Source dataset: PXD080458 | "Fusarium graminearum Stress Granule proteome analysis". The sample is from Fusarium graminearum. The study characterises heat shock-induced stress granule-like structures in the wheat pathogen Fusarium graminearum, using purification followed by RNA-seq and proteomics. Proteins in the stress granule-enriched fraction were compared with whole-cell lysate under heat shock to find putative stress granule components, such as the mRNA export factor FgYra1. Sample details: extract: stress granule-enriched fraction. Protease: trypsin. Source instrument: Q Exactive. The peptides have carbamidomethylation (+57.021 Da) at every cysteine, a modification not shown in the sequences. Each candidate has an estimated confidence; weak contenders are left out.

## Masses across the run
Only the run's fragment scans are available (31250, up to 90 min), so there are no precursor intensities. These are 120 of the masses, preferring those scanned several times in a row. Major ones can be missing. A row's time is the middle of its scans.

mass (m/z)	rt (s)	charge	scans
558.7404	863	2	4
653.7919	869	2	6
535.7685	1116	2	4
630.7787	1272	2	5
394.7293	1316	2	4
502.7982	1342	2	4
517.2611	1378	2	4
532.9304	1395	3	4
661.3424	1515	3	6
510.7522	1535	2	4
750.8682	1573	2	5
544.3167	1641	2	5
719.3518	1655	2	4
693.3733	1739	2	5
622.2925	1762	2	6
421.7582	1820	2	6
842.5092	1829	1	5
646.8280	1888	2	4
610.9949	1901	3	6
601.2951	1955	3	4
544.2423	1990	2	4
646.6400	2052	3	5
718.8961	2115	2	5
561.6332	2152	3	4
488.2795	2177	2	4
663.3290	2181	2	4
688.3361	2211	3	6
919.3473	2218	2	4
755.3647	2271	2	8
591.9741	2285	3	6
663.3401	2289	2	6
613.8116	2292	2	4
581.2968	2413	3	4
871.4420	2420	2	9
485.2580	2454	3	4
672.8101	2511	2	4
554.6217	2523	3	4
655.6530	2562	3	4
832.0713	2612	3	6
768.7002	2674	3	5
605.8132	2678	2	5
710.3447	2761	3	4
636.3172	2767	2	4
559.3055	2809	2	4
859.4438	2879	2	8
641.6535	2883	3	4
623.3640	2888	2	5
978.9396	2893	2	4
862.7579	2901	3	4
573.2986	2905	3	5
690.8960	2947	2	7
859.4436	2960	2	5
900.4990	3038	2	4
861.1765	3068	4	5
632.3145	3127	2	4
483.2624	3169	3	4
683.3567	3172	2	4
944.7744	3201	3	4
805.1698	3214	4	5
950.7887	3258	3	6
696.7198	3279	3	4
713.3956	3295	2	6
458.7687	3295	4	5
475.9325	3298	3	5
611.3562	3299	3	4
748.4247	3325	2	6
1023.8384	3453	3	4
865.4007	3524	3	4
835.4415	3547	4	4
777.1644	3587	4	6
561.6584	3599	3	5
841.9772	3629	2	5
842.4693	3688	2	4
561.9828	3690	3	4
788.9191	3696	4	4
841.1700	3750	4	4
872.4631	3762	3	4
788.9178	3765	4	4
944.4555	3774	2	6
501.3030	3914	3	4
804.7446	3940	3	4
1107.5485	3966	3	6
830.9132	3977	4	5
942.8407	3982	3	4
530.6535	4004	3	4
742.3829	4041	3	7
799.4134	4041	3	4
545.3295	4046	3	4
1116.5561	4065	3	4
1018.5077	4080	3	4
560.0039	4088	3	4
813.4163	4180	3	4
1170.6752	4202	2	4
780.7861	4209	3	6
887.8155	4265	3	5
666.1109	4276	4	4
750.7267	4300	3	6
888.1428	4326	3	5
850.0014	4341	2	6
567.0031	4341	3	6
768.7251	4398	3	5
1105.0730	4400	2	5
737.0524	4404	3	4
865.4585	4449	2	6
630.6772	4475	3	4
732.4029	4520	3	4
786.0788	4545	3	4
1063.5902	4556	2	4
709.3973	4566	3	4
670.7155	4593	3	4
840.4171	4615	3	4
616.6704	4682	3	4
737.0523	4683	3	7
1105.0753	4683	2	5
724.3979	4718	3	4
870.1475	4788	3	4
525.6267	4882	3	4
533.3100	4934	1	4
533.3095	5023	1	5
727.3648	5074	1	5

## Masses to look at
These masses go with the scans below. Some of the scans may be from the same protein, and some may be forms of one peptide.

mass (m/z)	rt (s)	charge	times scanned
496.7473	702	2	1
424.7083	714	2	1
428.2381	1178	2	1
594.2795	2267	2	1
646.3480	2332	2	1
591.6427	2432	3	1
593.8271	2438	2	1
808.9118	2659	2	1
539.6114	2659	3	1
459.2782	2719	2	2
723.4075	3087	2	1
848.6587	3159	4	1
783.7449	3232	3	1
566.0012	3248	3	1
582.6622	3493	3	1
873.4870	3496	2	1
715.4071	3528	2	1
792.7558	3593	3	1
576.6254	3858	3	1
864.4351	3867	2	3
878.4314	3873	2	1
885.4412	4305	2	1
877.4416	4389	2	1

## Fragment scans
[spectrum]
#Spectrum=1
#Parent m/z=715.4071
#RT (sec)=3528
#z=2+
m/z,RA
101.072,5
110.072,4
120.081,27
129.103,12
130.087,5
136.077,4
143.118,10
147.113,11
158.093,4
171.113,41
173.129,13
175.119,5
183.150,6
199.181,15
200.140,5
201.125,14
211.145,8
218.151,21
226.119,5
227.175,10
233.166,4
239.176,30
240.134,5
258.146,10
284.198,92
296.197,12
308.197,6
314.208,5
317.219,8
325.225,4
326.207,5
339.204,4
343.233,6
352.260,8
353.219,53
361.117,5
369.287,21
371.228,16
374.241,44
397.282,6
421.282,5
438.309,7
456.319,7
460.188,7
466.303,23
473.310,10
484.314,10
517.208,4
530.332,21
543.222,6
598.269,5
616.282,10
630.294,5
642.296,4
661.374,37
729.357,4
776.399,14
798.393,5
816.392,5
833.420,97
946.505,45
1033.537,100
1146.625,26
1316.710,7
Shortlist:
* IGLLSIGDMGVGVAK: 99%
Protein: Phosphogluconate dehydrogenase NAD-binding putative C-terminal domain-containing protein (FUG_LOCUS477306, A0A2H3G4T7, Gibberella zeae)
Peak assignments: 129.10 -> y1-H2O | 130.09 -> y1-NH3 | 143.12 -> a2 | 147.11 -> y1 | 171.11 -> b2 | 199.18 -> int LL-CO | 200.14 -> y2-H2O | 201.13 -> y2-NH3 | 218.15 -> y2 | 227.18 -> int LL | 240.13 -> int SIG-H2O | 258.15 -> int SIG | 284.20 -> b3 | 296.20 -> int LLS-H2O | 314.21 -> int LLS | 317.22 -> y3 | 361.12 -> int GDMG | 369.29 -> a4 | 371.23 -> int GLLS | 374.24 -> y4 | 397.28 -> b4 | 456.32 -> a5 | 466.30 -> b5-H2O | 473.31 -> y5 | 484.31 -> b5 | 530.33 -> y6 | 661.37 -> y7 | 776.40 -> y8 | 816.39 -> y9-NH3 | 833.42 -> y9 | 946.51 -> y10 | 1033.54 -> y11 | 1146.63 -> y12

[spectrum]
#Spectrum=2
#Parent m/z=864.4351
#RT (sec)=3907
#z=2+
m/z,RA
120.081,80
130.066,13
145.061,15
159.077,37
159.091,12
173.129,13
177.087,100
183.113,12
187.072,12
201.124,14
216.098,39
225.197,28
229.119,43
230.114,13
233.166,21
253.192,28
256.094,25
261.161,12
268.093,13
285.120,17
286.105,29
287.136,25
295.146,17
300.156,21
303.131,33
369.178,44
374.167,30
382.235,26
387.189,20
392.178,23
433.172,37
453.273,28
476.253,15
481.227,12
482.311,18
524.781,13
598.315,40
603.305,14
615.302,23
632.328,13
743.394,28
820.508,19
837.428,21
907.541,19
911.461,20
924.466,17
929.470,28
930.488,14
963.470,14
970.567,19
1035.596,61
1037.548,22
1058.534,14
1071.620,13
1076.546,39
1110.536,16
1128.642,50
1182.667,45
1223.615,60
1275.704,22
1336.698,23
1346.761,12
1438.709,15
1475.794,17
Shortlist:
* IDASIDKWFFISGASA: 99%
Protein: Inorganic pyrophosphatase (FGRAMPH1_01T01267, A0A1C3YI53, Gibberella zeae)
Peak assignments: 120.08 -> immonium F | 145.06 -> int SG | 159.08 -> y2-H2O | 159.09 -> immonium W | 177.09 -> y2 | 187.07 -> int DA | 201.12 -> a2 | 216.10 -> int SGA | 229.12 -> b2 | 230.11 -> y3-H2O | 233.17 -> int FI-CO | 261.16 -> int FI | 287.14 -> y4-H2O | 295.15 -> int FF | 300.16 -> b3 | 303.13 -> int SGAS | 369.18 -> b4-H2O | 374.17 -> y5-H2O | 387.19 -> b4 | 392.18 -> y5 | 481.23 -> int WFF | 603.31 -> b10-H2O 2+ | 615.30 -> b6 | 743.39 -> b7 | 911.46 -> b8-H2O | 929.47 -> b8 | 1058.53 -> b9-H2O | 1076.55 -> b9 | 1223.62 -> b10 | 1336.70 -> b11

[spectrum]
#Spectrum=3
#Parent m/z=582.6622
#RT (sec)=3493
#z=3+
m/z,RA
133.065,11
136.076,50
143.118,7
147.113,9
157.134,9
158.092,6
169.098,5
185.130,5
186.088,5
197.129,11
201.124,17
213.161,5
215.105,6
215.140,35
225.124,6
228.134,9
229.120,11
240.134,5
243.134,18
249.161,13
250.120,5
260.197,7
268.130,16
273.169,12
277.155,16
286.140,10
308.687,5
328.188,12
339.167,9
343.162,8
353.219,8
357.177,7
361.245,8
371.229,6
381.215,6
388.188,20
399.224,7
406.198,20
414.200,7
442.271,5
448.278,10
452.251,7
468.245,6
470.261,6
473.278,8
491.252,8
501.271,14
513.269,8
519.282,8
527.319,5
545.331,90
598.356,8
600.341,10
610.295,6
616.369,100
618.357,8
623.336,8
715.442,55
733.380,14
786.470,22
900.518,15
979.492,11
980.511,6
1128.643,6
Shortlist:
* ELYLVDLNAVAPSTIK: 99%
Protein: Phosphogluconate dehydrogenase NAD-binding putative C-terminal domain-containing protein (FUG_LOCUS477306, A0A2H3G4T7, Gibberella zeae)
Peak assignments: 136.08 -> immonium Y | 147.11 -> y1 | 158.09 -> int NA-CO | 169.10 -> int AP | 186.09 -> int NA | 201.12 -> int DL-CO | 213.16 -> int LV | 215.11 -> int VD | 215.14 -> a2 | 225.12 -> b2-H2O | 228.13 -> int LN | 229.12 -> int DL | 243.13 -> b2 | 249.16 -> int LY-CO | 260.20 -> y2 | 268.13 -> int PST-H2O | 273.17 -> y5 2+ | 277.16 -> int LY | 286.14 -> int PST | 308.69 -> y6 2+ | 328.19 -> int LVD | 343.16 -> int DLN | 357.18 -> int APST | 361.25 -> y3 | 388.19 -> b3-H2O | 399.22 -> int PSTI | 406.20 -> b3 | 414.20 -> int DLNA | 448.28 -> y4 | 491.25 -> int YLVD | 501.27 -> b4-H2O | 519.28 -> b4 | 527.32 -> y5-H2O | 545.33 -> y5 | 598.36 -> y6-H2O | 600.34 -> b5-H2O | 616.37 -> y6 | 618.36 -> b5 | 715.44 -> y7 | 733.38 -> b6 | 786.47 -> y8 | 900.52 -> y9

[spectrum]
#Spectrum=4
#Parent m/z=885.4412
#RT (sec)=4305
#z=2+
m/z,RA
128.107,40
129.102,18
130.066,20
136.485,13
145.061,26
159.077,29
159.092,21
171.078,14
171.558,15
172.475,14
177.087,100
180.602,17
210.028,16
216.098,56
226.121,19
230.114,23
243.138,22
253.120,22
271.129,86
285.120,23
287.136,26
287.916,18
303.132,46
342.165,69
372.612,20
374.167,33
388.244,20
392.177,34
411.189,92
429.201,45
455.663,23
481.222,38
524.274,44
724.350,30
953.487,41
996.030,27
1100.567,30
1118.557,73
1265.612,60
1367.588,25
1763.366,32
Shortlist:
* [Acetyl]-IDASIDKWFFISGASA: 40%
Protein: Inorganic pyrophosphatase (FGRAMPH1_01T01267, A0A1C3YI53, Gibberella zeae), if the peptide is right
Peak assignments: 128.11 -> a1 | 145.06 -> int SG | 159.08 -> y2-H2O | 159.09 -> immonium W | 177.09 -> y2 | 216.10 -> int SGA | 230.11 -> y3-H2O | 243.14 -> a2 | 253.12 -> b2-H2O | 271.13 -> b2 | 287.14 -> y4-H2O | 303.13 -> int SGAS | 342.17 -> b3 | 374.17 -> y5-H2O | 392.18 -> y5 | 411.19 -> b4-H2O | 429.20 -> b4 | 481.22 -> int WFF | 524.27 -> b5-H2O | 1118.56 -> b9 | 1265.61 -> b10

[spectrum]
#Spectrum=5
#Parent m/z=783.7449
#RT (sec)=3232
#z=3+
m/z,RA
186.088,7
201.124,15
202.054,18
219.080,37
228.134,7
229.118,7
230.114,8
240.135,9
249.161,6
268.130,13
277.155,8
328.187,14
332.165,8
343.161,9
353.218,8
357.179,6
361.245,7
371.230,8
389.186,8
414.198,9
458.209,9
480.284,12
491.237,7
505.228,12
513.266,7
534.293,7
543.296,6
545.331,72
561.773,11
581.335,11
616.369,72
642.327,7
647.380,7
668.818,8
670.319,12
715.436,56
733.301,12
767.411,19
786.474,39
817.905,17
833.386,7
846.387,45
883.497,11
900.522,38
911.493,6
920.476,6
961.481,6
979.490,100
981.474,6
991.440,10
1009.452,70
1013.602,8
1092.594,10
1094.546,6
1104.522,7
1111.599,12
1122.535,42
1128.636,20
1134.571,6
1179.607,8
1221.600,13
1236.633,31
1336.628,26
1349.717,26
Compared with scan 3, this peptide measures about 603.25 Da heavier. Shared peaks include scan 3's y3, y5, y6, y7, y8 and y9. Moved by the same mass: scan 3's b2 to 846.39 (b8 here), b3 to 1009.45 (b9 here), b4 to 1122.54 (b10 here), b5 to 1221.60 (b11 here), b6 to 1336.63 (b12 here).
Shortlist:
* DSGSEKELYLVDLNAVAPSTIK: 99%
Protein: Phosphogluconate dehydrogenase NAD-binding putative C-terminal domain-containing protein (FUG_LOCUS477306, A0A2H3G4T7, Gibberella zeae)
Peak assignments: 186.09 -> int NA | 201.12 -> int DL-CO | 228.13 -> int LN | 229.12 -> int DL | 249.16 -> int LY-CO | 277.16 -> int LY | 328.19 -> int LVD | 343.16 -> int DLN | 353.22 -> int KEL-H2O | 357.18 -> int APST | 361.25 -> y3 | 371.23 -> int KEL | 414.20 -> int DLNA | 505.23 -> b9 2+ | 534.29 -> int KELY | 545.33 -> y5 | 561.77 -> b10 2+ | 616.37 -> y6 | 668.82 -> b12 2+ | 715.44 -> y7 | 733.30 -> b7 | 786.47 -> y8 | 817.91 -> b15 2+ | 846.39 -> b8 | 883.50 -> y9-NH3 | 900.52 -> y9 | 991.44 -> b9-H2O | 1009.45 -> b9 | 1013.60 -> y10 | 1094.55 -> a10 | 1104.52 -> b10-H2O | 1111.60 -> y11-NH3 | 1122.54 -> b10 | 1128.64 -> y11 | 1221.60 -> b11 | 1336.63 -> b12

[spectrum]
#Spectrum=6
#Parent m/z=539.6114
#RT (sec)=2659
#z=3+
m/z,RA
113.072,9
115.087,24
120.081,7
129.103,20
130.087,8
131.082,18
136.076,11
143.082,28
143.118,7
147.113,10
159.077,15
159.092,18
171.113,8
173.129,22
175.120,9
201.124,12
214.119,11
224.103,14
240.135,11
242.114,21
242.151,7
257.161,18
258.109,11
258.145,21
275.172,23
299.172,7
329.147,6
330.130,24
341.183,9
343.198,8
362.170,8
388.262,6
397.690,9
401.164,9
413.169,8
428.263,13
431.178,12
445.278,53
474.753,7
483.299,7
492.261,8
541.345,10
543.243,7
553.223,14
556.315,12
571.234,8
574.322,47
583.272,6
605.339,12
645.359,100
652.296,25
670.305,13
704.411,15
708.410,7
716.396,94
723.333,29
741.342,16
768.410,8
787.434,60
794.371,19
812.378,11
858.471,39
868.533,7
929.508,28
Shortlist:
* GTTVDDVAAAAAEGLQK: 99%
Protein: Phosphogluconate dehydrogenase NAD-binding putative C-terminal domain-containing protein (FUG_LOCUS477306, A0A2H3G4T7, Gibberella zeae)
Peak assignments: 115.09 -> int AA-CO | 129.10 -> y1-H2O | 130.09 -> y1-NH3 | 131.08 -> a2 | 143.08 -> int AA | 143.12 -> int VA-CO | 147.11 -> y1 | 159.08 -> b2 | 171.11 -> int VA | 173.13 -> int TV-CO | 201.12 -> int TV | 214.12 -> int AAA | 242.11 -> b3-H2O | 242.15 -> int LQ | 257.16 -> y2-H2O | 258.11 -> int AEG | 258.15 -> y2-NH3 | 275.17 -> y2 | 299.17 -> int GLQ | 329.15 -> int AAEG | 330.13 -> int VDD | 341.18 -> b4-H2O | 431.18 -> int TVDD | 445.28 -> y4 | 556.32 -> y5-H2O | 571.23 -> b6-H2O | 574.32 -> y5 | 645.36 -> y6 | 670.31 -> b7-H2O | 716.40 -> y7 | 741.34 -> b8-H2O | 787.43 -> y8 | 812.38 -> b9-H2O | 858.47 -> y9 | 929.51 -> y10

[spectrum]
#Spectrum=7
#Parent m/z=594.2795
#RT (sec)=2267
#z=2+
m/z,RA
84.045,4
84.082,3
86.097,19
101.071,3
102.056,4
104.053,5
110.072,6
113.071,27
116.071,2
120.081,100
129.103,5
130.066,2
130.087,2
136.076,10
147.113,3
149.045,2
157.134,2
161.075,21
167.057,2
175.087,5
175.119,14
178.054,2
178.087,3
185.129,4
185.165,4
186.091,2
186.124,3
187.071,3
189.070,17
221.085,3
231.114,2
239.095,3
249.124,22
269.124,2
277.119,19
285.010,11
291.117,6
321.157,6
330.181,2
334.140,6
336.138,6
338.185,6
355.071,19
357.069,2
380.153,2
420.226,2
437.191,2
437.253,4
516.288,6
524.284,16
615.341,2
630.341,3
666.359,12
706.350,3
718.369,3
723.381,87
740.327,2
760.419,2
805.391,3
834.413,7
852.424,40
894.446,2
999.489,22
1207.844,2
Shortlist:
* GMFEGAASVYR: 99%
Protein: Phosphogluconate dehydrogenase NAD-binding putative C-terminal domain-containing protein (FUG_LOCUS477306, A0A2H3G4T7, Gibberella zeae)
Peak assignments: 84.05 -> immonium E-H2O | 102.06 -> immonium E | 104.05 -> immonium M | 120.08 -> immonium F | 136.08 -> immonium Y | 161.08 -> a2 | 175.12 -> y1 | 187.07 -> int EG | 189.07 -> b2 | 249.12 -> int FE-CO | 277.12 -> int FE | 321.16 -> y2-NH3 | 334.14 -> int FEG | 336.14 -> b3 | 338.19 -> y2 | 420.23 -> y3-NH3 | 437.25 -> y3 | 524.28 -> y4 | 666.36 -> y6 | 706.35 -> y7-NH3 | 723.38 -> y7 | 834.41 -> y8-H2O | 852.42 -> y8 | 999.49 -> y9

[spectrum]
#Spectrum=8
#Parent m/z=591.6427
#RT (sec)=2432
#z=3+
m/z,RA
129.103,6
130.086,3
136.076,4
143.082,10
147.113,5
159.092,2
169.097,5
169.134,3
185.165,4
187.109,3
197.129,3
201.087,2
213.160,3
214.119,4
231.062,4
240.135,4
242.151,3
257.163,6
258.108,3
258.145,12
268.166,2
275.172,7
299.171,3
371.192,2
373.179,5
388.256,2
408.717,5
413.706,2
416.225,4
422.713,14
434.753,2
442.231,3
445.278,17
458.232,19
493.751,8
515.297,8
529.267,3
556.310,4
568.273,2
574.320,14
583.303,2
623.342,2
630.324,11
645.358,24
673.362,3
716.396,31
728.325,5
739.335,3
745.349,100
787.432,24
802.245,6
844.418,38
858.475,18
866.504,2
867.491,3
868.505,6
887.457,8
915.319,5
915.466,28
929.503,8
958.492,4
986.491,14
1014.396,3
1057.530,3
Compared with scan 6, the neutral mass is about 156.09 Da heavier. Recurring here: scan 6's y2, y4, y5, y6, y7, y8, y9 and y10.
Shortlist:
* RGTTVDDVAAAAAEGLQK: 99%
Protein: Phosphogluconate dehydrogenase NAD-binding putative C-terminal domain-containing protein (FUG_LOCUS477306, A0A2H3G4T7, Gibberella zeae)
Peak assignments: 129.10 -> y1-H2O | 130.09 -> y1-NH3 | 143.08 -> int AA | 147.11 -> y1 | 201.09 -> int AE | 214.12 -> int AAA | 231.06 -> int DD | 242.15 -> int LQ | 257.16 -> y2-H2O | 258.11 -> int AEG | 275.17 -> y2 | 299.17 -> int GLQ | 371.19 -> int AEGL | 373.18 -> b7 2+ | 388.26 -> y3 | 413.71 -> b8-H2O 2+ | 416.23 -> b4 | 422.71 -> b8 2+ | 445.28 -> y4 | 458.23 -> b9 2+ | 493.75 -> b10 2+ | 515.30 -> b5 | 529.27 -> b11 2+ | 556.31 -> y5-H2O | 574.32 -> y5 | 630.32 -> b6 | 645.36 -> y6 | 716.40 -> y7 | 728.33 -> b7-NH3 | 745.35 -> b7 | 787.43 -> y8 | 844.42 -> b8 | 858.48 -> y9 | 887.46 -> a9 | 915.47 -> b9 | 929.50 -> y10 | 958.49 -> a10 | 986.49 -> b10 | 1057.53 -> b11

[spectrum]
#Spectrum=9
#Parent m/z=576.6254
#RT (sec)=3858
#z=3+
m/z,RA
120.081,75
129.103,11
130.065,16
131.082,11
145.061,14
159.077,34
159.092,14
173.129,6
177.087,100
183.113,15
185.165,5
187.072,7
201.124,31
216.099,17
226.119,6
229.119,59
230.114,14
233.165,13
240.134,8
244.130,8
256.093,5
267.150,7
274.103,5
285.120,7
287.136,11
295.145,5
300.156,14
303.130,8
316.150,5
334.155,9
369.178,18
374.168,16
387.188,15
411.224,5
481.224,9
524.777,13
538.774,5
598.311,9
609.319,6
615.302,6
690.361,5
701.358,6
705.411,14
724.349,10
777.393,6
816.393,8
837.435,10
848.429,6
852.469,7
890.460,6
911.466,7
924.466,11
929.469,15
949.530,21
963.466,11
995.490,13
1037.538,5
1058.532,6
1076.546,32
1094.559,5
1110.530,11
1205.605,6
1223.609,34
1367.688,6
Same neutral mass as scan 2, at another charge. Shared peaks include scan 2's b2, b3, b4, b6, b8, b9, b10 and y2.
Shortlist:
* IDASIDKWFFISGASA: 99%
Protein: Inorganic pyrophosphatase (FGRAMPH1_01T01267, A0A1C3YI53, Gibberella zeae)
Peak assignments: 120.08 -> immonium F | 145.06 -> int SG | 159.08 -> y2-H2O | 159.09 -> immonium W | 177.09 -> y2 | 187.07 -> int DA | 201.12 -> a2 | 216.10 -> int SGA | 229.12 -> b2 | 230.11 -> y3-H2O | 244.13 -> int DK | 256.09 -> int DAS-H2O | 267.15 -> int FF-CO | 274.10 -> int DAS | 287.14 -> y4-H2O | 295.15 -> int FF | 300.16 -> b3 | 303.13 -> int SGAS | 316.15 -> int SID | 334.16 -> int WF | 369.18 -> b4-H2O | 374.17 -> y5-H2O | 387.19 -> b4 | 481.22 -> int WFF | 538.77 -> b9 2+ | 609.32 -> int KWFF | 615.30 -> b6 | 911.47 -> b8-H2O | 929.47 -> b8 | 1058.53 -> b9-H2O | 1076.55 -> b9 | 1205.61 -> b10-H2O | 1223.61 -> b10

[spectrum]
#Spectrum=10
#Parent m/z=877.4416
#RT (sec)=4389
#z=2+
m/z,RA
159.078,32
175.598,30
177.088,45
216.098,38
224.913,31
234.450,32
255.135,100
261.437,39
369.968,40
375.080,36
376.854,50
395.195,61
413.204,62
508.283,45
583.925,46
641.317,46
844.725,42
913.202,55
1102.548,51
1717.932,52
Shortlist:
* [Delta:H(2)C(2)]-IDASIDKWFFISGASA: 40%
Protein: Inorganic pyrophosphatase (FGRAMPH1_01T01267, A0A1C3YI53, Gibberella zeae), if the peptide is right
Peak assignments: 159.08 -> y2-H2O | 177.09 -> y2 | 216.10 -> int SGA | 255.14 -> b2 | 395.20 -> b4-H2O | 413.20 -> b4 | 508.28 -> b5-H2O | 641.32 -> b6

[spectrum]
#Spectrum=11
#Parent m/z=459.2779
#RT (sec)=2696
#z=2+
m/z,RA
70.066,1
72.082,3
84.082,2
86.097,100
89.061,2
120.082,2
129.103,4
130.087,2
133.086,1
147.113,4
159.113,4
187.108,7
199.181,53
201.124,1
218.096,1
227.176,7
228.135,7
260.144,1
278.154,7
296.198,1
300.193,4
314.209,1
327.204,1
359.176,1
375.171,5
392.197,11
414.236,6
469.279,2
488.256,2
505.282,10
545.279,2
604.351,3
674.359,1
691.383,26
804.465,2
Shortlist:
* LISVLNMK: 99%
Protein: Phosphogluconate dehydrogenase NAD-binding putative C-terminal domain-containing protein (FUG_LOCUS477306, A0A2H3G4T7, Gibberella zeae)
Peak assignments: 72.08 -> immonium V | 84.08 -> immonium K-NH3 | 86.10 -> immonium L/I | 129.10 -> y1-H2O | 130.09 -> y1-NH3 | 147.11 -> y1 | 159.11 -> int SV-CO | 187.11 -> int SV | 199.18 -> a2 | 201.12 -> int IS | 227.18 -> b2 | 228.14 -> int LN | 260.14 -> y2-H2O | 278.15 -> y2 | 296.20 -> b3-H2O | 300.19 -> int ISV | 314.21 -> b3 | 327.20 -> int VLN | 359.18 -> int LNM | 375.17 -> y3-NH3 | 392.20 -> y3 | 414.24 -> int SVLN | 488.26 -> y4-NH3 | 505.28 -> y4 | 604.35 -> y5 | 674.36 -> y6-NH3 | 691.38 -> y6 | 804.47 -> y7

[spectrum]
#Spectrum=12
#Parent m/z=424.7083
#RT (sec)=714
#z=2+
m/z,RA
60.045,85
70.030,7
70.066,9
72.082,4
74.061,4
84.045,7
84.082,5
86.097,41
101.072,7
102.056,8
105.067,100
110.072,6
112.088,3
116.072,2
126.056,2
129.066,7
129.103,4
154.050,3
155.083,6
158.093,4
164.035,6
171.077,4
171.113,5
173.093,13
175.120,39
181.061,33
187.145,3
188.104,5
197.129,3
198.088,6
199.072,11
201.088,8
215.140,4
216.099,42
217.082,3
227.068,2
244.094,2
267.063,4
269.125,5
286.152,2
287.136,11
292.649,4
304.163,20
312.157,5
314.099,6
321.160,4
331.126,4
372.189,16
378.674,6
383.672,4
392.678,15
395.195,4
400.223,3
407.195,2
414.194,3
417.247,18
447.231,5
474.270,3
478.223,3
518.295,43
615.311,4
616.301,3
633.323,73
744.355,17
Shortlist:
* SQDTIER: 99%
Protein: Phosphogluconate dehydrogenase NAD-binding putative C-terminal domain-containing protein (FUG_LOCUS477306, A0A2H3G4T7, Gibberella zeae)
Peak assignments: 60.05 -> a1 | 74.06 -> immonium T | 84.05 -> immonium E-H2O | 86.10 -> immonium L/I | 101.07 -> immonium Q | 102.06 -> immonium E | 112.09 -> immonium R-NH3 | 158.09 -> y1-NH3 | 175.12 -> y1 | 187.15 -> int TI-CO | 188.10 -> a2 | 197.13 -> int TI-H2O | 198.09 -> b2-H2O | 199.07 -> b2-NH3 | 215.14 -> int TI | 216.10 -> b2 | 217.08 -> int DT | 244.09 -> int QD | 286.15 -> y2-H2O | 287.14 -> y2-NH3 | 304.16 -> y2 | 314.10 -> b3-NH3 | 331.13 -> b3 | 372.19 -> y6-H2O 2+ | 400.22 -> y3-NH3 | 417.25 -> y3 | 518.30 -> y4 | 615.31 -> y5-H2O | 616.30 -> y5-NH3 | 633.32 -> y5 | 744.36 -> y6-NH3

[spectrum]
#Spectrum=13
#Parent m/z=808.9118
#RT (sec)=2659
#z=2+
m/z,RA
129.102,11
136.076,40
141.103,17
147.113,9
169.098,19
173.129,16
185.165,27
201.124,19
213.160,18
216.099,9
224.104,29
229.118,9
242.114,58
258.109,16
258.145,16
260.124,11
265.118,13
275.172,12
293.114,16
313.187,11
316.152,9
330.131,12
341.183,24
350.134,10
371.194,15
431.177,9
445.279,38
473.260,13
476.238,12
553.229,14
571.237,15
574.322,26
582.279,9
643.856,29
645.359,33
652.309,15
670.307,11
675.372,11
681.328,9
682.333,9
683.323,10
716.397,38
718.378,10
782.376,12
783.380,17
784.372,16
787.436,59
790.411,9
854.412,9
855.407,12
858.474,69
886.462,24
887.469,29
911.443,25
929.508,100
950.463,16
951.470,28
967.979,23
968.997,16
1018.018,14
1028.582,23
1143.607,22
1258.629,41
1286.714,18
Same neutral mass as scan 6, at another charge and at about the same time. Recurring here: scan 6's y2, y4, y5, y6, y7, y8, y9 and y10.
Shortlist:
* GTTVDDVAAAAAEGLQK: 99%
Protein: Phosphogluconate dehydrogenase NAD-binding putative C-terminal domain-containing protein (FUG_LOCUS477306, A0A2H3G4T7, Gibberella zeae)
Peak assignments: 129.10 -> y1-H2O | 147.11 -> y1 | 173.13 -> int TV-CO | 201.12 -> int TV | 242.11 -> b3-H2O | 258.11 -> int AEG | 258.15 -> y2-NH3 | 260.12 -> b3 | 275.17 -> y2 | 313.19 -> int VAAA | 316.15 -> int TVD | 330.13 -> int VDD | 341.18 -> b4-H2O | 371.19 -> int AEGL | 431.18 -> int TVDD | 445.28 -> y4 | 571.24 -> b6-H2O | 574.32 -> y5 | 645.36 -> y6 | 670.31 -> b7-H2O | 716.40 -> y7 | 787.44 -> y8 | 858.47 -> y9 | 929.51 -> y10 | 1028.58 -> y11 | 1143.61 -> y12 | 1258.63 -> y13

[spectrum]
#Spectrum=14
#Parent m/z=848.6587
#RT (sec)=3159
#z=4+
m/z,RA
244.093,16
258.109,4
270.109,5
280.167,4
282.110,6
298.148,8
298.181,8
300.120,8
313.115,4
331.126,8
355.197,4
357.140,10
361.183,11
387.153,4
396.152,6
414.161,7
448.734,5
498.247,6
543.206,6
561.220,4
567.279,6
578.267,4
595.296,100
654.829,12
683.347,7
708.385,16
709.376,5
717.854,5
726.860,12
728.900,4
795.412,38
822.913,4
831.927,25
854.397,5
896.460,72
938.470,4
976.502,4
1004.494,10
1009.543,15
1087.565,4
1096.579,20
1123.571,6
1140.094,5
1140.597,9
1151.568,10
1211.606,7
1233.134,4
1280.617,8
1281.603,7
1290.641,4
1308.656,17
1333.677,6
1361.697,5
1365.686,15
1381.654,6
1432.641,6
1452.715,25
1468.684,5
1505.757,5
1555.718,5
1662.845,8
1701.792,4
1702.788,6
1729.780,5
Shortlist:
* SSSSTEFSNWYRPSIPISGPDSLTSLPHGER: 99%
Protein: Phosphogluconate dehydrogenase NAD-binding putative C-terminal domain-containing protein (FUG_LOCUS477306, A0A2H3G4T7, Gibberella zeae)
Peak assignments: 244.09 -> b3-H2O | 270.11 -> int GPD | 282.11 -> int PDS-H2O | 298.15 -> y5 2+ | 300.12 -> int PDS | 331.13 -> b4-H2O | 355.20 -> int PISG | 357.14 -> int SGPD | 361.18 -> y3 | 448.73 -> y8 2+ | 498.25 -> y4 | 561.22 -> b6-H2O | 567.28 -> int PISGPD | 578.27 -> y5-NH3 | 595.30 -> y5 | 654.83 -> y12 2+ | 683.35 -> y13 2+ | 708.39 -> y6 | 717.85 -> y14-H2O 2+ | 726.86 -> y14 2+ | 795.41 -> y7 | 822.91 -> y16-H2O 2+ | 831.93 -> y16 2+ | 896.46 -> y8 | 938.47 -> y25 3+ | 1009.54 -> y9 | 1096.58 -> y10 | 1140.09 -> y21 2+ | 1140.60 -> y21 2+ isotope | 1211.61 -> y11 | 1233.13 -> y22 2+ | 1290.64 -> y12-H2O | 1308.66 -> y12 | 1333.68 -> y24 2+ | 1365.69 -> y13 | 1452.72 -> y14 | 1662.85 -> y16 | 1701.79 -> a15 | 1702.79 -> a15 isotope | 1729.78 -> b15

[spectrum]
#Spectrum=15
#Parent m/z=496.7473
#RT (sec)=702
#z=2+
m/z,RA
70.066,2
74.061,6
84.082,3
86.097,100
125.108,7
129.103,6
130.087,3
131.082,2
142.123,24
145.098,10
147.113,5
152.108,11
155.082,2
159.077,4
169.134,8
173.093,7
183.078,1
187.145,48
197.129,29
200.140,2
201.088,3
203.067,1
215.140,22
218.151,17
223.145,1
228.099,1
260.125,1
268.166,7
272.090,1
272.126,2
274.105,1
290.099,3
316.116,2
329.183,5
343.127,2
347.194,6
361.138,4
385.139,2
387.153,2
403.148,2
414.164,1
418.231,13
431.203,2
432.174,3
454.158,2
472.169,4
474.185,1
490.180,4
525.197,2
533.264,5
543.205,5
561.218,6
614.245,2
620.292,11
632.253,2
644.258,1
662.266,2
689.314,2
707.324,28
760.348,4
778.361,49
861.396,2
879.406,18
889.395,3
Shortlist:
* LTASSDAEAK: 99%
Protein: Phosphogluconate dehydrogenase NAD-binding putative C-terminal domain-containing protein (FUG_LOCUS477306, A0A2H3G4T7, Gibberella zeae)
Peak assignments: 74.06 -> immonium T | 84.08 -> immonium K-NH3 | 86.10 -> immonium L/I | 129.10 -> y1-H2O | 130.09 -> y1-NH3 | 131.08 -> int AS-CO | 145.10 -> int TA-CO | 147.11 -> y1 | 155.08 -> int TA-H2O | 159.08 -> int AS | 173.09 -> int TA | 183.08 -> int AE-H2O | 187.15 -> a2 | 197.13 -> b2-H2O | 200.14 -> y2-H2O | 201.09 -> int AE | 203.07 -> int SD | 215.14 -> b2 | 218.15 -> y2 | 260.13 -> int TAS | 268.17 -> b3-H2O | 272.09 -> int SSD-H2O | 272.13 -> int AEA | 274.11 -> int SDA | 290.10 -> int SSD | 316.12 -> int DAE | 329.18 -> y3-H2O | 347.19 -> y3 | 361.14 -> int ASSD | 387.15 -> int DAEA | 403.15 -> int SDAE | 418.23 -> y4 | 431.20 -> y9-H2O 2+ | 533.26 -> y5 | 620.29 -> y6 | 689.31 -> y7-H2O | 707.32 -> y7 | 760.35 -> y8-H2O | 778.36 -> y8 | 861.40 -> y9-H2O | 879.41 -> y9

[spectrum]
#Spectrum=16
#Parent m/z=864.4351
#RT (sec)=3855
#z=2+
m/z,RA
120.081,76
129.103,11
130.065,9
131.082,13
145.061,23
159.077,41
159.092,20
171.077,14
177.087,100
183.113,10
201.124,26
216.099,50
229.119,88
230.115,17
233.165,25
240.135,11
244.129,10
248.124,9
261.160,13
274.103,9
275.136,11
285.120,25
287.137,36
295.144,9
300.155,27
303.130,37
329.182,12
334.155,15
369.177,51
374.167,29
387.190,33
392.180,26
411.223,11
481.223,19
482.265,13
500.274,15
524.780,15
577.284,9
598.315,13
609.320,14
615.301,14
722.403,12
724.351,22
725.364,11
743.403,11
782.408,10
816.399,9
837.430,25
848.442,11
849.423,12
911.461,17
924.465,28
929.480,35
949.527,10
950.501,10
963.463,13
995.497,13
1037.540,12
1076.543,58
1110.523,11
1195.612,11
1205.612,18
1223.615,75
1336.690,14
The same precursor as scan 2. Recurring here: scan 2's b6, b7, b8, b9, b10, b11, y2 and y5.
Shortlist:
* IDASIDKWFFISGASA: 99%
Protein: Inorganic pyrophosphatase (FGRAMPH1_01T01267, A0A1C3YI53, Gibberella zeae)
Peak assignments: 120.08 -> immonium F | 145.06 -> int SG | 159.08 -> y2-H2O | 159.09 -> immonium W | 177.09 -> y2 | 201.12 -> a2 | 216.10 -> int SGA | 229.12 -> b2 | 230.12 -> y3-H2O | 233.17 -> int FI-CO | 244.13 -> int DK | 248.12 -> y3 | 261.16 -> int FI | 274.10 -> int DAS | 287.14 -> y4-H2O | 295.14 -> int FF | 300.16 -> b3 | 303.13 -> int SGAS | 329.18 -> int ISGA | 334.16 -> int WF | 369.18 -> b4-H2O | 374.17 -> y5-H2O | 387.19 -> b4 | 392.18 -> y5 | 481.22 -> int WFF | 482.27 -> b5-H2O | 500.27 -> b5 | 609.32 -> int KWFF | 615.30 -> b6 | 743.40 -> b7 | 911.46 -> b8-H2O | 929.48 -> b8 | 1076.54 -> b9 | 1195.61 -> a10 | 1205.61 -> b10-H2O | 1223.62 -> b10 | 1336.69 -> b11

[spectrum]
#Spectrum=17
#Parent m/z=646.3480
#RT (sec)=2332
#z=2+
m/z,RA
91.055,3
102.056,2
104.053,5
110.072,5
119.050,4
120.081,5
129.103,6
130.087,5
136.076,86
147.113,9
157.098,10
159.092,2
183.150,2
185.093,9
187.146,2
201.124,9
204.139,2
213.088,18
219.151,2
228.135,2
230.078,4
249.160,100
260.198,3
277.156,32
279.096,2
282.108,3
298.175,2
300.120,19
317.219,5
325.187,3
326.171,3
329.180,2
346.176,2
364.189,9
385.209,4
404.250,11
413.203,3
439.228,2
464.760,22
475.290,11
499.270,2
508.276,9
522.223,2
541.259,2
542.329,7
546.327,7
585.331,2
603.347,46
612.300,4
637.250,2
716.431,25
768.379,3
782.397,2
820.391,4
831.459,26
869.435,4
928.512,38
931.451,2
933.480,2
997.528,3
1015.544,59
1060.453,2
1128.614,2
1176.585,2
Shortlist:
* YISPDIGAASGLK: 99%
Protein: Phosphogluconate dehydrogenase NAD-binding putative C-terminal domain-containing protein (FUG_LOCUS477306, A0A2H3G4T7, Gibberella zeae)
Peak assignments: 129.10 -> y1-H2O | 130.09 -> y1-NH3 | 136.08 -> immonium Y | 147.11 -> y1 | 157.10 -> int SP-CO | 185.09 -> int SP | 201.12 -> int IS | 213.09 -> int PD | 249.16 -> a2 | 260.20 -> y2 | 277.16 -> b2 | 282.11 -> int SPD-H2O | 298.18 -> int ISP | 300.12 -> int SPD | 317.22 -> y3 | 326.17 -> int PDI | 329.18 -> int ASGL | 346.18 -> b3-H2O | 364.19 -> b3 | 404.25 -> y4 | 413.20 -> int ISPD | 464.76 -> y10 2+ | 475.29 -> y5 | 499.27 -> y11-H2O 2+ | 508.28 -> y11 2+ | 546.33 -> y6 | 585.33 -> y7-H2O | 603.35 -> y7 | 716.43 -> y8 | 831.46 -> y9 | 928.51 -> y10 | 997.53 -> y11-H2O | 1015.54 -> y11

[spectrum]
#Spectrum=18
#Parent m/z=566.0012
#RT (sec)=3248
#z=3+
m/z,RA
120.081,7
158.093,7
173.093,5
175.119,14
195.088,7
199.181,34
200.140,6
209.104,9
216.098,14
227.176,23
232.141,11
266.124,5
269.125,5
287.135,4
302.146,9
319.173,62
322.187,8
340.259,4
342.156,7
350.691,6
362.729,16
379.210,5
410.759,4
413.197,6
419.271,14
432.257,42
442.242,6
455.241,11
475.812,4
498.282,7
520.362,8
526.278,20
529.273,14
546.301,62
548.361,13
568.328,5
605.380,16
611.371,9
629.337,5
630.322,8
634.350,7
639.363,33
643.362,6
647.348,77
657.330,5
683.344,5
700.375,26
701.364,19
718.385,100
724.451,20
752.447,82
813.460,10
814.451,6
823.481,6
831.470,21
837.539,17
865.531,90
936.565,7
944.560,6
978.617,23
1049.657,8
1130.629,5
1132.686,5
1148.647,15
Shortlist:
* LLIAHGFLIATNISGR: 99%
Protein: Phosphogluconate dehydrogenase NAD-binding putative C-terminal domain-containing protein (FUG_LOCUS477306, A0A2H3G4T7, Gibberella zeae)
Peak assignments: 120.08 -> immonium F | 158.09 -> y1-NH3 | 173.09 -> int AT | 175.12 -> y1 | 195.09 -> int HG | 199.18 -> a2 | 209.10 -> int AH | 216.10 -> int TN | 227.18 -> b2 | 232.14 -> y2 | 266.12 -> int AHG | 269.13 -> int ATN-H2O | 287.14 -> int ATN | 302.15 -> y3-NH3 | 319.17 -> y3 | 322.19 -> int IAH | 340.26 -> b3 | 342.16 -> int HGF | 350.69 -> y7-H2O 2+ | 379.21 -> int IAHG | 413.20 -> int AHGF | 432.26 -> y4 | 455.24 -> int HGFL | 520.36 -> a5 | 529.27 -> y5-NH3 | 546.30 -> y5 | 548.36 -> b5 | 605.38 -> b6 | 629.34 -> y6-H2O | 630.32 -> y6-NH3 | 634.35 -> y12-H2O 2+ | 643.36 -> y12 2+ | 647.35 -> y6 | 700.38 -> y7-H2O | 701.36 -> y7-NH3 | 718.39 -> y7 | 724.45 -> a7 | 752.45 -> b7 | 813.46 -> y8-H2O | 814.45 -> y8-NH3 | 831.47 -> y8 | 837.54 -> a8 | 865.53 -> b8 | 944.56 -> y9 | 978.62 -> b9 | 1049.66 -> b10 | 1130.63 -> y11-H2O | 1132.69 -> b11-H2O | 1148.65 -> y11

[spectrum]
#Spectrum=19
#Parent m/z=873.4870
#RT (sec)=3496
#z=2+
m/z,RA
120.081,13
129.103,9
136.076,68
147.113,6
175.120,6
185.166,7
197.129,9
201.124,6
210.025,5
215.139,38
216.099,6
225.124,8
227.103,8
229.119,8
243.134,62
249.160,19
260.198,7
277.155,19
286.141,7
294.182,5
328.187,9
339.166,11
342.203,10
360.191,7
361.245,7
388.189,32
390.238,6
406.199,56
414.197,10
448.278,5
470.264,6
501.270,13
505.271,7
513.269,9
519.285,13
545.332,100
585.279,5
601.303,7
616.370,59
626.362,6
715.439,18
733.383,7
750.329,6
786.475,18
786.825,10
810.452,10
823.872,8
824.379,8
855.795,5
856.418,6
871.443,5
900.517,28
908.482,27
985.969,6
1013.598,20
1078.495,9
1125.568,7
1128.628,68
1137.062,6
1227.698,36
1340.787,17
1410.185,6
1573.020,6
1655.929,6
Same neutral mass as scan 3, in a different charge state and at about the same time. Recurring here: that scan's y2, y3, y4, y5, y6, y7, y8 and y9.
Shortlist:
* ELYLVDLNAVAPSTIK: 99%
Protein: Phosphogluconate dehydrogenase NAD-binding putative C-terminal domain-containing protein (FUG_LOCUS477306, A0A2H3G4T7, Gibberella zeae)
Peak assignments: 129.10 -> y1-H2O | 136.08 -> immonium Y | 147.11 -> y1 | 201.12 -> int DL-CO | 215.14 -> a2 | 225.12 -> b2-H2O | 229.12 -> int DL | 243.13 -> b2 | 249.16 -> int LY-CO | 260.20 -> y2 | 277.16 -> int LY | 286.14 -> int PST | 328.19 -> int LVD | 361.25 -> y3 | 388.19 -> b3-H2O | 390.24 -> int LYL | 406.20 -> b3 | 414.20 -> int DLNA | 448.28 -> y4 | 501.27 -> b4-H2O | 519.29 -> b4 | 545.33 -> y5 | 616.37 -> y6 | 715.44 -> y7 | 733.38 -> b6 | 786.48 -> y8 | 900.52 -> y9 | 1013.60 -> y10 | 1128.63 -> y11 | 1227.70 -> y12 | 1340.79 -> y13

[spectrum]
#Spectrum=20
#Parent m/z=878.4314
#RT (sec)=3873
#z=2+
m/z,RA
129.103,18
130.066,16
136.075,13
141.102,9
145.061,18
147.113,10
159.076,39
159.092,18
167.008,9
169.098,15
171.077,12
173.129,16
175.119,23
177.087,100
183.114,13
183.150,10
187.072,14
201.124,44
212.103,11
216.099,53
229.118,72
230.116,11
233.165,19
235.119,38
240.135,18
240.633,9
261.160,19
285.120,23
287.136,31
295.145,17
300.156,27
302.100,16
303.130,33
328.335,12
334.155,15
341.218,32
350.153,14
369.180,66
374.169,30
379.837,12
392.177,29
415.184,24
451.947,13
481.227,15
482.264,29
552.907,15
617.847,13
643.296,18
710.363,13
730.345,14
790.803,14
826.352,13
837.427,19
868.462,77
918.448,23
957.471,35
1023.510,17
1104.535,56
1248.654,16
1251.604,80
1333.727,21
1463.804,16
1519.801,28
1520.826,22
Against scan 2, this peptide measures about 27.99 Da heavier. Shared peaks include scan 2's b2, b3, y2 and y5. Moved by the same mass: that scan's b4 to 415.18, b6 to 643.30, b8 to 957.47, b9 to 1104.54, b10 to 1251.60.
Shortlist:
* IDAS[Formyl]IDKWFFISGASA: 80%
Protein: Inorganic pyrophosphatase (FGRAMPH1_01T01267, A0A1C3YI53, Gibberella zeae), if the peptide is right
Peak assignments: 159.08 -> y2-H2O | 159.09 -> immonium W | 177.09 -> y2 | 201.12 -> a2 | 216.10 -> int SGA | 229.12 -> b2 | 230.12 -> y3-H2O | 287.14 -> y4-H2O | 300.16 -> b3 | 302.10 -> int DAS[Formyl] | 303.13 -> int SGAS | 374.17 -> y5-H2O | 392.18 -> y5 | 415.18 -> b4 | 481.23 -> int WFF | 643.30 -> b6 | 957.47 -> b8 | 1104.54 -> b9 | 1251.60 -> b10

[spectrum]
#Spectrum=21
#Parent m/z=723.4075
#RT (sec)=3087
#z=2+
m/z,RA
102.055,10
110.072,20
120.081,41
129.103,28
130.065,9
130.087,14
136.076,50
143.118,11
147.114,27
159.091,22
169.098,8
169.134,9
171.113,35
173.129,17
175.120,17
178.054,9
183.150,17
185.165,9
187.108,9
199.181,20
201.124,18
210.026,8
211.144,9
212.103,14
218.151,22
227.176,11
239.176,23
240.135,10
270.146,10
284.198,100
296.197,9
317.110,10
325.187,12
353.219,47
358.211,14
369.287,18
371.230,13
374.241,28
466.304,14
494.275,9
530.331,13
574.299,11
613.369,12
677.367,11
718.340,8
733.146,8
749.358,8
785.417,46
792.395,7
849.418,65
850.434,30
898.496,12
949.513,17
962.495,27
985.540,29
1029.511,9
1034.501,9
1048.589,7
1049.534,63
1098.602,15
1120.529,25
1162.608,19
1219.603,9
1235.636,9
Against scan 1, this peptide measures about 16.00 Da heavier. Shared peaks include that scan's b2, b3, y1, y2, y4 and y6. Moved by the same mass: that scan's y7 to 677.37, y8 to 792.40, y9 to 849.42, y10 to 962.50, y11 to 1049.53.
Shortlist:
* IGLLSIGDM[Oxidation]GVGVAK: 99%
Protein: Phosphogluconate dehydrogenase NAD-binding putative C-terminal domain-containing protein (FUG_LOCUS477306, A0A2H3G4T7, Gibberella zeae)
Peak assignments: 129.10 -> y1-H2O | 130.09 -> y1-NH3 | 143.12 -> a2 | 147.11 -> y1 | 171.11 -> b2 | 201.12 -> y2-NH3 | 218.15 -> y2 | 284.20 -> b3 | 371.23 -> int GLLS | 374.24 -> y4 | 466.30 -> b5-H2O | 530.33 -> y6 | 613.37 -> y7-CH4SO | 677.37 -> y7 | 785.42 -> y9-CH4SO | 792.40 -> y8 | 849.42 -> y9 | 898.50 -> y10-CH4SO | 962.50 -> y10 | 985.54 -> y11-CH4SO | 1049.53 -> y11 | 1162.61 -> y12

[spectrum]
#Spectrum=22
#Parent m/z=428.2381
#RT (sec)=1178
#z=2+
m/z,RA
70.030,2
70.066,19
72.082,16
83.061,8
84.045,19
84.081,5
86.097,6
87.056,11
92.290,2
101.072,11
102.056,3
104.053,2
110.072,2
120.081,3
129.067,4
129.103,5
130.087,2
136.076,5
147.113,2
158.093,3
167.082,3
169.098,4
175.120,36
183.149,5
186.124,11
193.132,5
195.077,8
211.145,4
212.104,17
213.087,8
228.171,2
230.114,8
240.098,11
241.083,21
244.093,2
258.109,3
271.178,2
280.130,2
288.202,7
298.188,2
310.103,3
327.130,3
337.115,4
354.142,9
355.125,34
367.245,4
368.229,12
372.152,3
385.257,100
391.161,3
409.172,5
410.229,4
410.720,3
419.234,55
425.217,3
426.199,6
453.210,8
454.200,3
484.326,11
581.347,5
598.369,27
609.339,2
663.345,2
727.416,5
Shortlist:
* QENVPIR: 99%
Protein: Phosphogluconate dehydrogenase NAD-binding putative C-terminal domain-containing protein (FUG_LOCUS477306, A0A2H3G4T7, Gibberella zeae)
Peak assignments: 70.07 -> immonium P | 72.08 -> immonium V | 84.05 -> immonium E-H2O | 86.10 -> immonium L/I | 87.06 -> immonium N | 101.07 -> a1 | 102.06 -> immonium E | 158.09 -> y1-NH3 | 175.12 -> y1 | 183.15 -> int PI-CO | 211.15 -> int PI | 230.11 -> a2 | 240.10 -> b2-H2O | 241.08 -> b2-NH3 | 244.09 -> int EN | 258.11 -> b2 | 271.18 -> y2-NH3 | 288.20 -> y2 | 354.14 -> b3-H2O | 355.13 -> b3-NH3 | 367.25 -> y3-H2O | 368.23 -> y3-NH3 | 372.15 -> b3 | 385.26 -> y3 | 419.23 -> p-H2O 2+ | 453.21 -> b4-H2O | 484.33 -> y4 | 581.35 -> y5-NH3 | 598.37 -> y5 | 663.35 -> b6-H2O | 727.42 -> y6

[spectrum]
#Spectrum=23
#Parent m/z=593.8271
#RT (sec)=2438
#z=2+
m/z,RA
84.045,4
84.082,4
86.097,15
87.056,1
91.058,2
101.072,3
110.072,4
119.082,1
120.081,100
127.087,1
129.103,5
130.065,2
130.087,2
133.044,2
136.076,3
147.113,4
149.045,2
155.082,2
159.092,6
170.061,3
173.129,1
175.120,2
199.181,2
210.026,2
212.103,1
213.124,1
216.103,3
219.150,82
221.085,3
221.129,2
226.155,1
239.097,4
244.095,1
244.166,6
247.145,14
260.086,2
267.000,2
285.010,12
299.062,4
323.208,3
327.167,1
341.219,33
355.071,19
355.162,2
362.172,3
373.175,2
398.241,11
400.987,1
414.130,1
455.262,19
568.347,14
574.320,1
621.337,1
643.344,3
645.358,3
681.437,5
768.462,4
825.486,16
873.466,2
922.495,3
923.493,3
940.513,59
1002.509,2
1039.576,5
Shortlist:
* FVDGSILGGPPK: 99%
Protein: Phosphogluconate dehydrogenase NAD-binding putative C-terminal domain-containing protein (FUG_LOCUS477306, A0A2H3G4T7, Gibberella zeae)
Peak assignments: 84.08 -> immonium K-NH3 | 86.10 -> immonium L/I | 120.08 -> immonium F | 127.09 -> int GP-CO | 129.10 -> y1-H2O | 130.09 -> y1-NH3 | 147.11 -> y1 | 155.08 -> int GP | 212.10 -> int GGP | 219.15 -> a2 | 226.16 -> y2-H2O | 244.17 -> y2 | 247.15 -> b2 | 260.09 -> int DGS | 323.21 -> y3-H2O | 341.22 -> y3 | 362.17 -> b3 | 373.18 -> int DGSI | 398.24 -> y4 | 455.26 -> y5 | 568.35 -> y6 | 681.44 -> y7 | 768.46 -> y8 | 825.49 -> y9 | 922.50 -> y10-H2O | 923.49 -> y10-NH3 | 940.51 -> y10 | 1039.58 -> y11

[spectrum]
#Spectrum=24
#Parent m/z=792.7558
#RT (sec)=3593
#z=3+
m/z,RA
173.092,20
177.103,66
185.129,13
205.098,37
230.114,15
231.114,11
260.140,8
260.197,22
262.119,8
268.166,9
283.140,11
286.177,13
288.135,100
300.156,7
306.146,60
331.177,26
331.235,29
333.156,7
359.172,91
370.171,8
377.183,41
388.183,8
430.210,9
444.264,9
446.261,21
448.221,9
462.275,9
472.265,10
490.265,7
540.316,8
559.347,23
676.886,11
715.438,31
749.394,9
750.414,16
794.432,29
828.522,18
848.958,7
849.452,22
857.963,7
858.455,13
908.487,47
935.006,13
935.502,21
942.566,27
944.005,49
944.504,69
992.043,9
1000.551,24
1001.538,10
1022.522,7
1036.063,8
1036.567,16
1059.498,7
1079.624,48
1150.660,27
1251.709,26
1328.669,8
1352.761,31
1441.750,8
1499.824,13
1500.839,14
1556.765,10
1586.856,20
Shortlist:
* GFTAIATQSFTTAHNLGVLDALK: 99%
Protein: Phosphogluconate dehydrogenase NAD-binding putative C-terminal domain-containing protein (FUG_LOCUS477306, A0A2H3G4T7, Gibberella zeae)
Peak assignments: 173.09 -> int TA | 177.10 -> a2 | 185.13 -> int AI | 205.10 -> b2 | 230.11 -> int TQ | 260.20 -> y2 | 268.17 -> int TAI-H2O | 286.18 -> int TAI | 288.14 -> b3-H2O | 300.16 -> int LDA | 306.15 -> b3 | 331.24 -> y3 | 359.17 -> b4-H2O | 377.18 -> b4 | 388.18 -> int ATQS | 446.26 -> y4 | 462.28 -> a5 | 490.27 -> b5 | 540.32 -> y10 2+ | 559.35 -> y5 | 676.89 -> y13 2+ | 715.44 -> y7 | 750.41 -> y14 2+ | 828.52 -> y8 | 848.96 -> y16-H2O 2+ | 849.45 -> y16-NH3 2+ | 857.96 -> y16 2+ | 908.49 -> y17 2+ | 935.01 -> y18-H2O 2+ | 935.50 -> y18-H2O 2+ isotope | 942.57 -> y9 | 944.01 -> y18 2+ | 944.50 -> y18 2+ isotope | 992.04 -> y19-NH3 2+ | 1000.55 -> y19 2+ | 1036.06 -> y20 2+ | 1036.57 -> y20 2+ isotope | 1079.62 -> y10 | 1150.66 -> y11 | 1251.71 -> y12 | 1352.76 -> y13 | 1499.82 -> y14 | 1500.84 -> y14 isotope | 1586.86 -> y15

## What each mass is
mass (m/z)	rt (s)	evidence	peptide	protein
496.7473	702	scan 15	LTASSDAEAK	Phosphogluconate dehydrogenase NAD-binding putative C-terminal domain-containing protein (A0A2H3G4T7)
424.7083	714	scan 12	SQDTIER	Phosphogluconate dehydrogenase NAD-binding putative C-terminal domain-containing protein (A0A2H3G4T7)
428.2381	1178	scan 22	QENVPIR	Phosphogluconate dehydrogenase NAD-binding putative C-terminal domain-containing protein (A0A2H3G4T7)
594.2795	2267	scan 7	GMFEGAASVYR	Phosphogluconate dehydrogenase NAD-binding putative C-terminal domain-containing protein (A0A2H3G4T7)
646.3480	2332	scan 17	YISPDIGAASGLK	Phosphogluconate dehydrogenase NAD-binding putative C-terminal domain-containing protein (A0A2H3G4T7)
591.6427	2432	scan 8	RGTTVDDVAAAAAEGLQK	Phosphogluconate dehydrogenase NAD-binding putative C-terminal domain-containing protein (A0A2H3G4T7)
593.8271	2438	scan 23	FVDGSILGGPPK	Phosphogluconate dehydrogenase NAD-binding putative C-terminal domain-containing protein (A0A2H3G4T7)
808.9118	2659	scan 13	GTTVDDVAAAAAEGLQK	Phosphogluconate dehydrogenase NAD-binding putative C-terminal domain-containing protein (A0A2H3G4T7)
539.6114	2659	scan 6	GTTVDDVAAAAAEGLQK	Phosphogluconate dehydrogenase NAD-binding putative C-terminal domain-containing protein (A0A2H3G4T7)
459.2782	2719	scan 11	LISVLNMK	Phosphogluconate dehydrogenase NAD-binding putative C-terminal domain-containing protein (A0A2H3G4T7)
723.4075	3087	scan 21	IGLLSIGDM[Oxidation]GVGVAK	Phosphogluconate dehydrogenase NAD-binding putative C-terminal domain-containing protein (A0A2H3G4T7)
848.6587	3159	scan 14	SSSSTEFSNWYRPSIPISGPDSLTSLPHGER	Phosphogluconate dehydrogenase NAD-binding putative C-terminal domain-containing protein (A0A2H3G4T7)
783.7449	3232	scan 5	DSGSEKELYLVDLNAVAPSTIK	Phosphogluconate dehydrogenase NAD-binding putative C-terminal domain-containing protein (A0A2H3G4T7)
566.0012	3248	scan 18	LLIAHGFLIATNISGR	Phosphogluconate dehydrogenase NAD-binding putative C-terminal domain-containing protein (A0A2H3G4T7)
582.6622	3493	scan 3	ELYLVDLNAVAPSTIK	Phosphogluconate dehydrogenase NAD-binding putative C-terminal domain-containing protein (A0A2H3G4T7)
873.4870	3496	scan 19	ELYLVDLNAVAPSTIK	Phosphogluconate dehydrogenase NAD-binding putative C-terminal domain-containing protein (A0A2H3G4T7)
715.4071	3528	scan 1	IGLLSIGDMGVGVAK	Phosphogluconate dehydrogenase NAD-binding putative C-terminal domain-containing protein (A0A2H3G4T7)
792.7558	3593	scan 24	GFTAIATQSFTTAHNLGVLDALK	Phosphogluconate dehydrogenase NAD-binding putative C-terminal domain-containing protein (A0A2H3G4T7)
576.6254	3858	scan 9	IDASIDKWFFISGASA	Inorganic pyrophosphatase (A0A1C3YI53)
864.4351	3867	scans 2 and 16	IDASIDKWFFISGASA	Inorganic pyrophosphatase (A0A1C3YI53)
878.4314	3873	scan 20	IDAS[Formyl]IDKWFFISGASA (uncertain)	Inorganic pyrophosphatase (A0A1C3YI53), if the peptide is right
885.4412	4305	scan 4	[Acetyl]-IDASIDKWFFISGASA (only a guess)	Inorganic pyrophosphatase (A0A1C3YI53), if the peptide is right
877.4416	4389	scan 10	[Delta:H(2)C(2)]-IDASIDKWFFISGASA (only a guess)	Inorganic pyrophosphatase (A0A1C3YI53), if the peptide is right

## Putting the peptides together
- Scans 1, 3, 5, 6, 7, 8, 11, 12, 13, 14, 15, 17, 18, 19, 21, 22, 23 and 24: 15 peptides of Phosphogluconate dehydrogenase NAD-binding putative C-terminal domain-containing protein (FUG_LOCUS477306, A0A2H3G4T7, Gibberella zeae). These scans cover residues 11-48, 92-113, 121-201, 210-232, 280-290 and 308-325 of its 332 residues.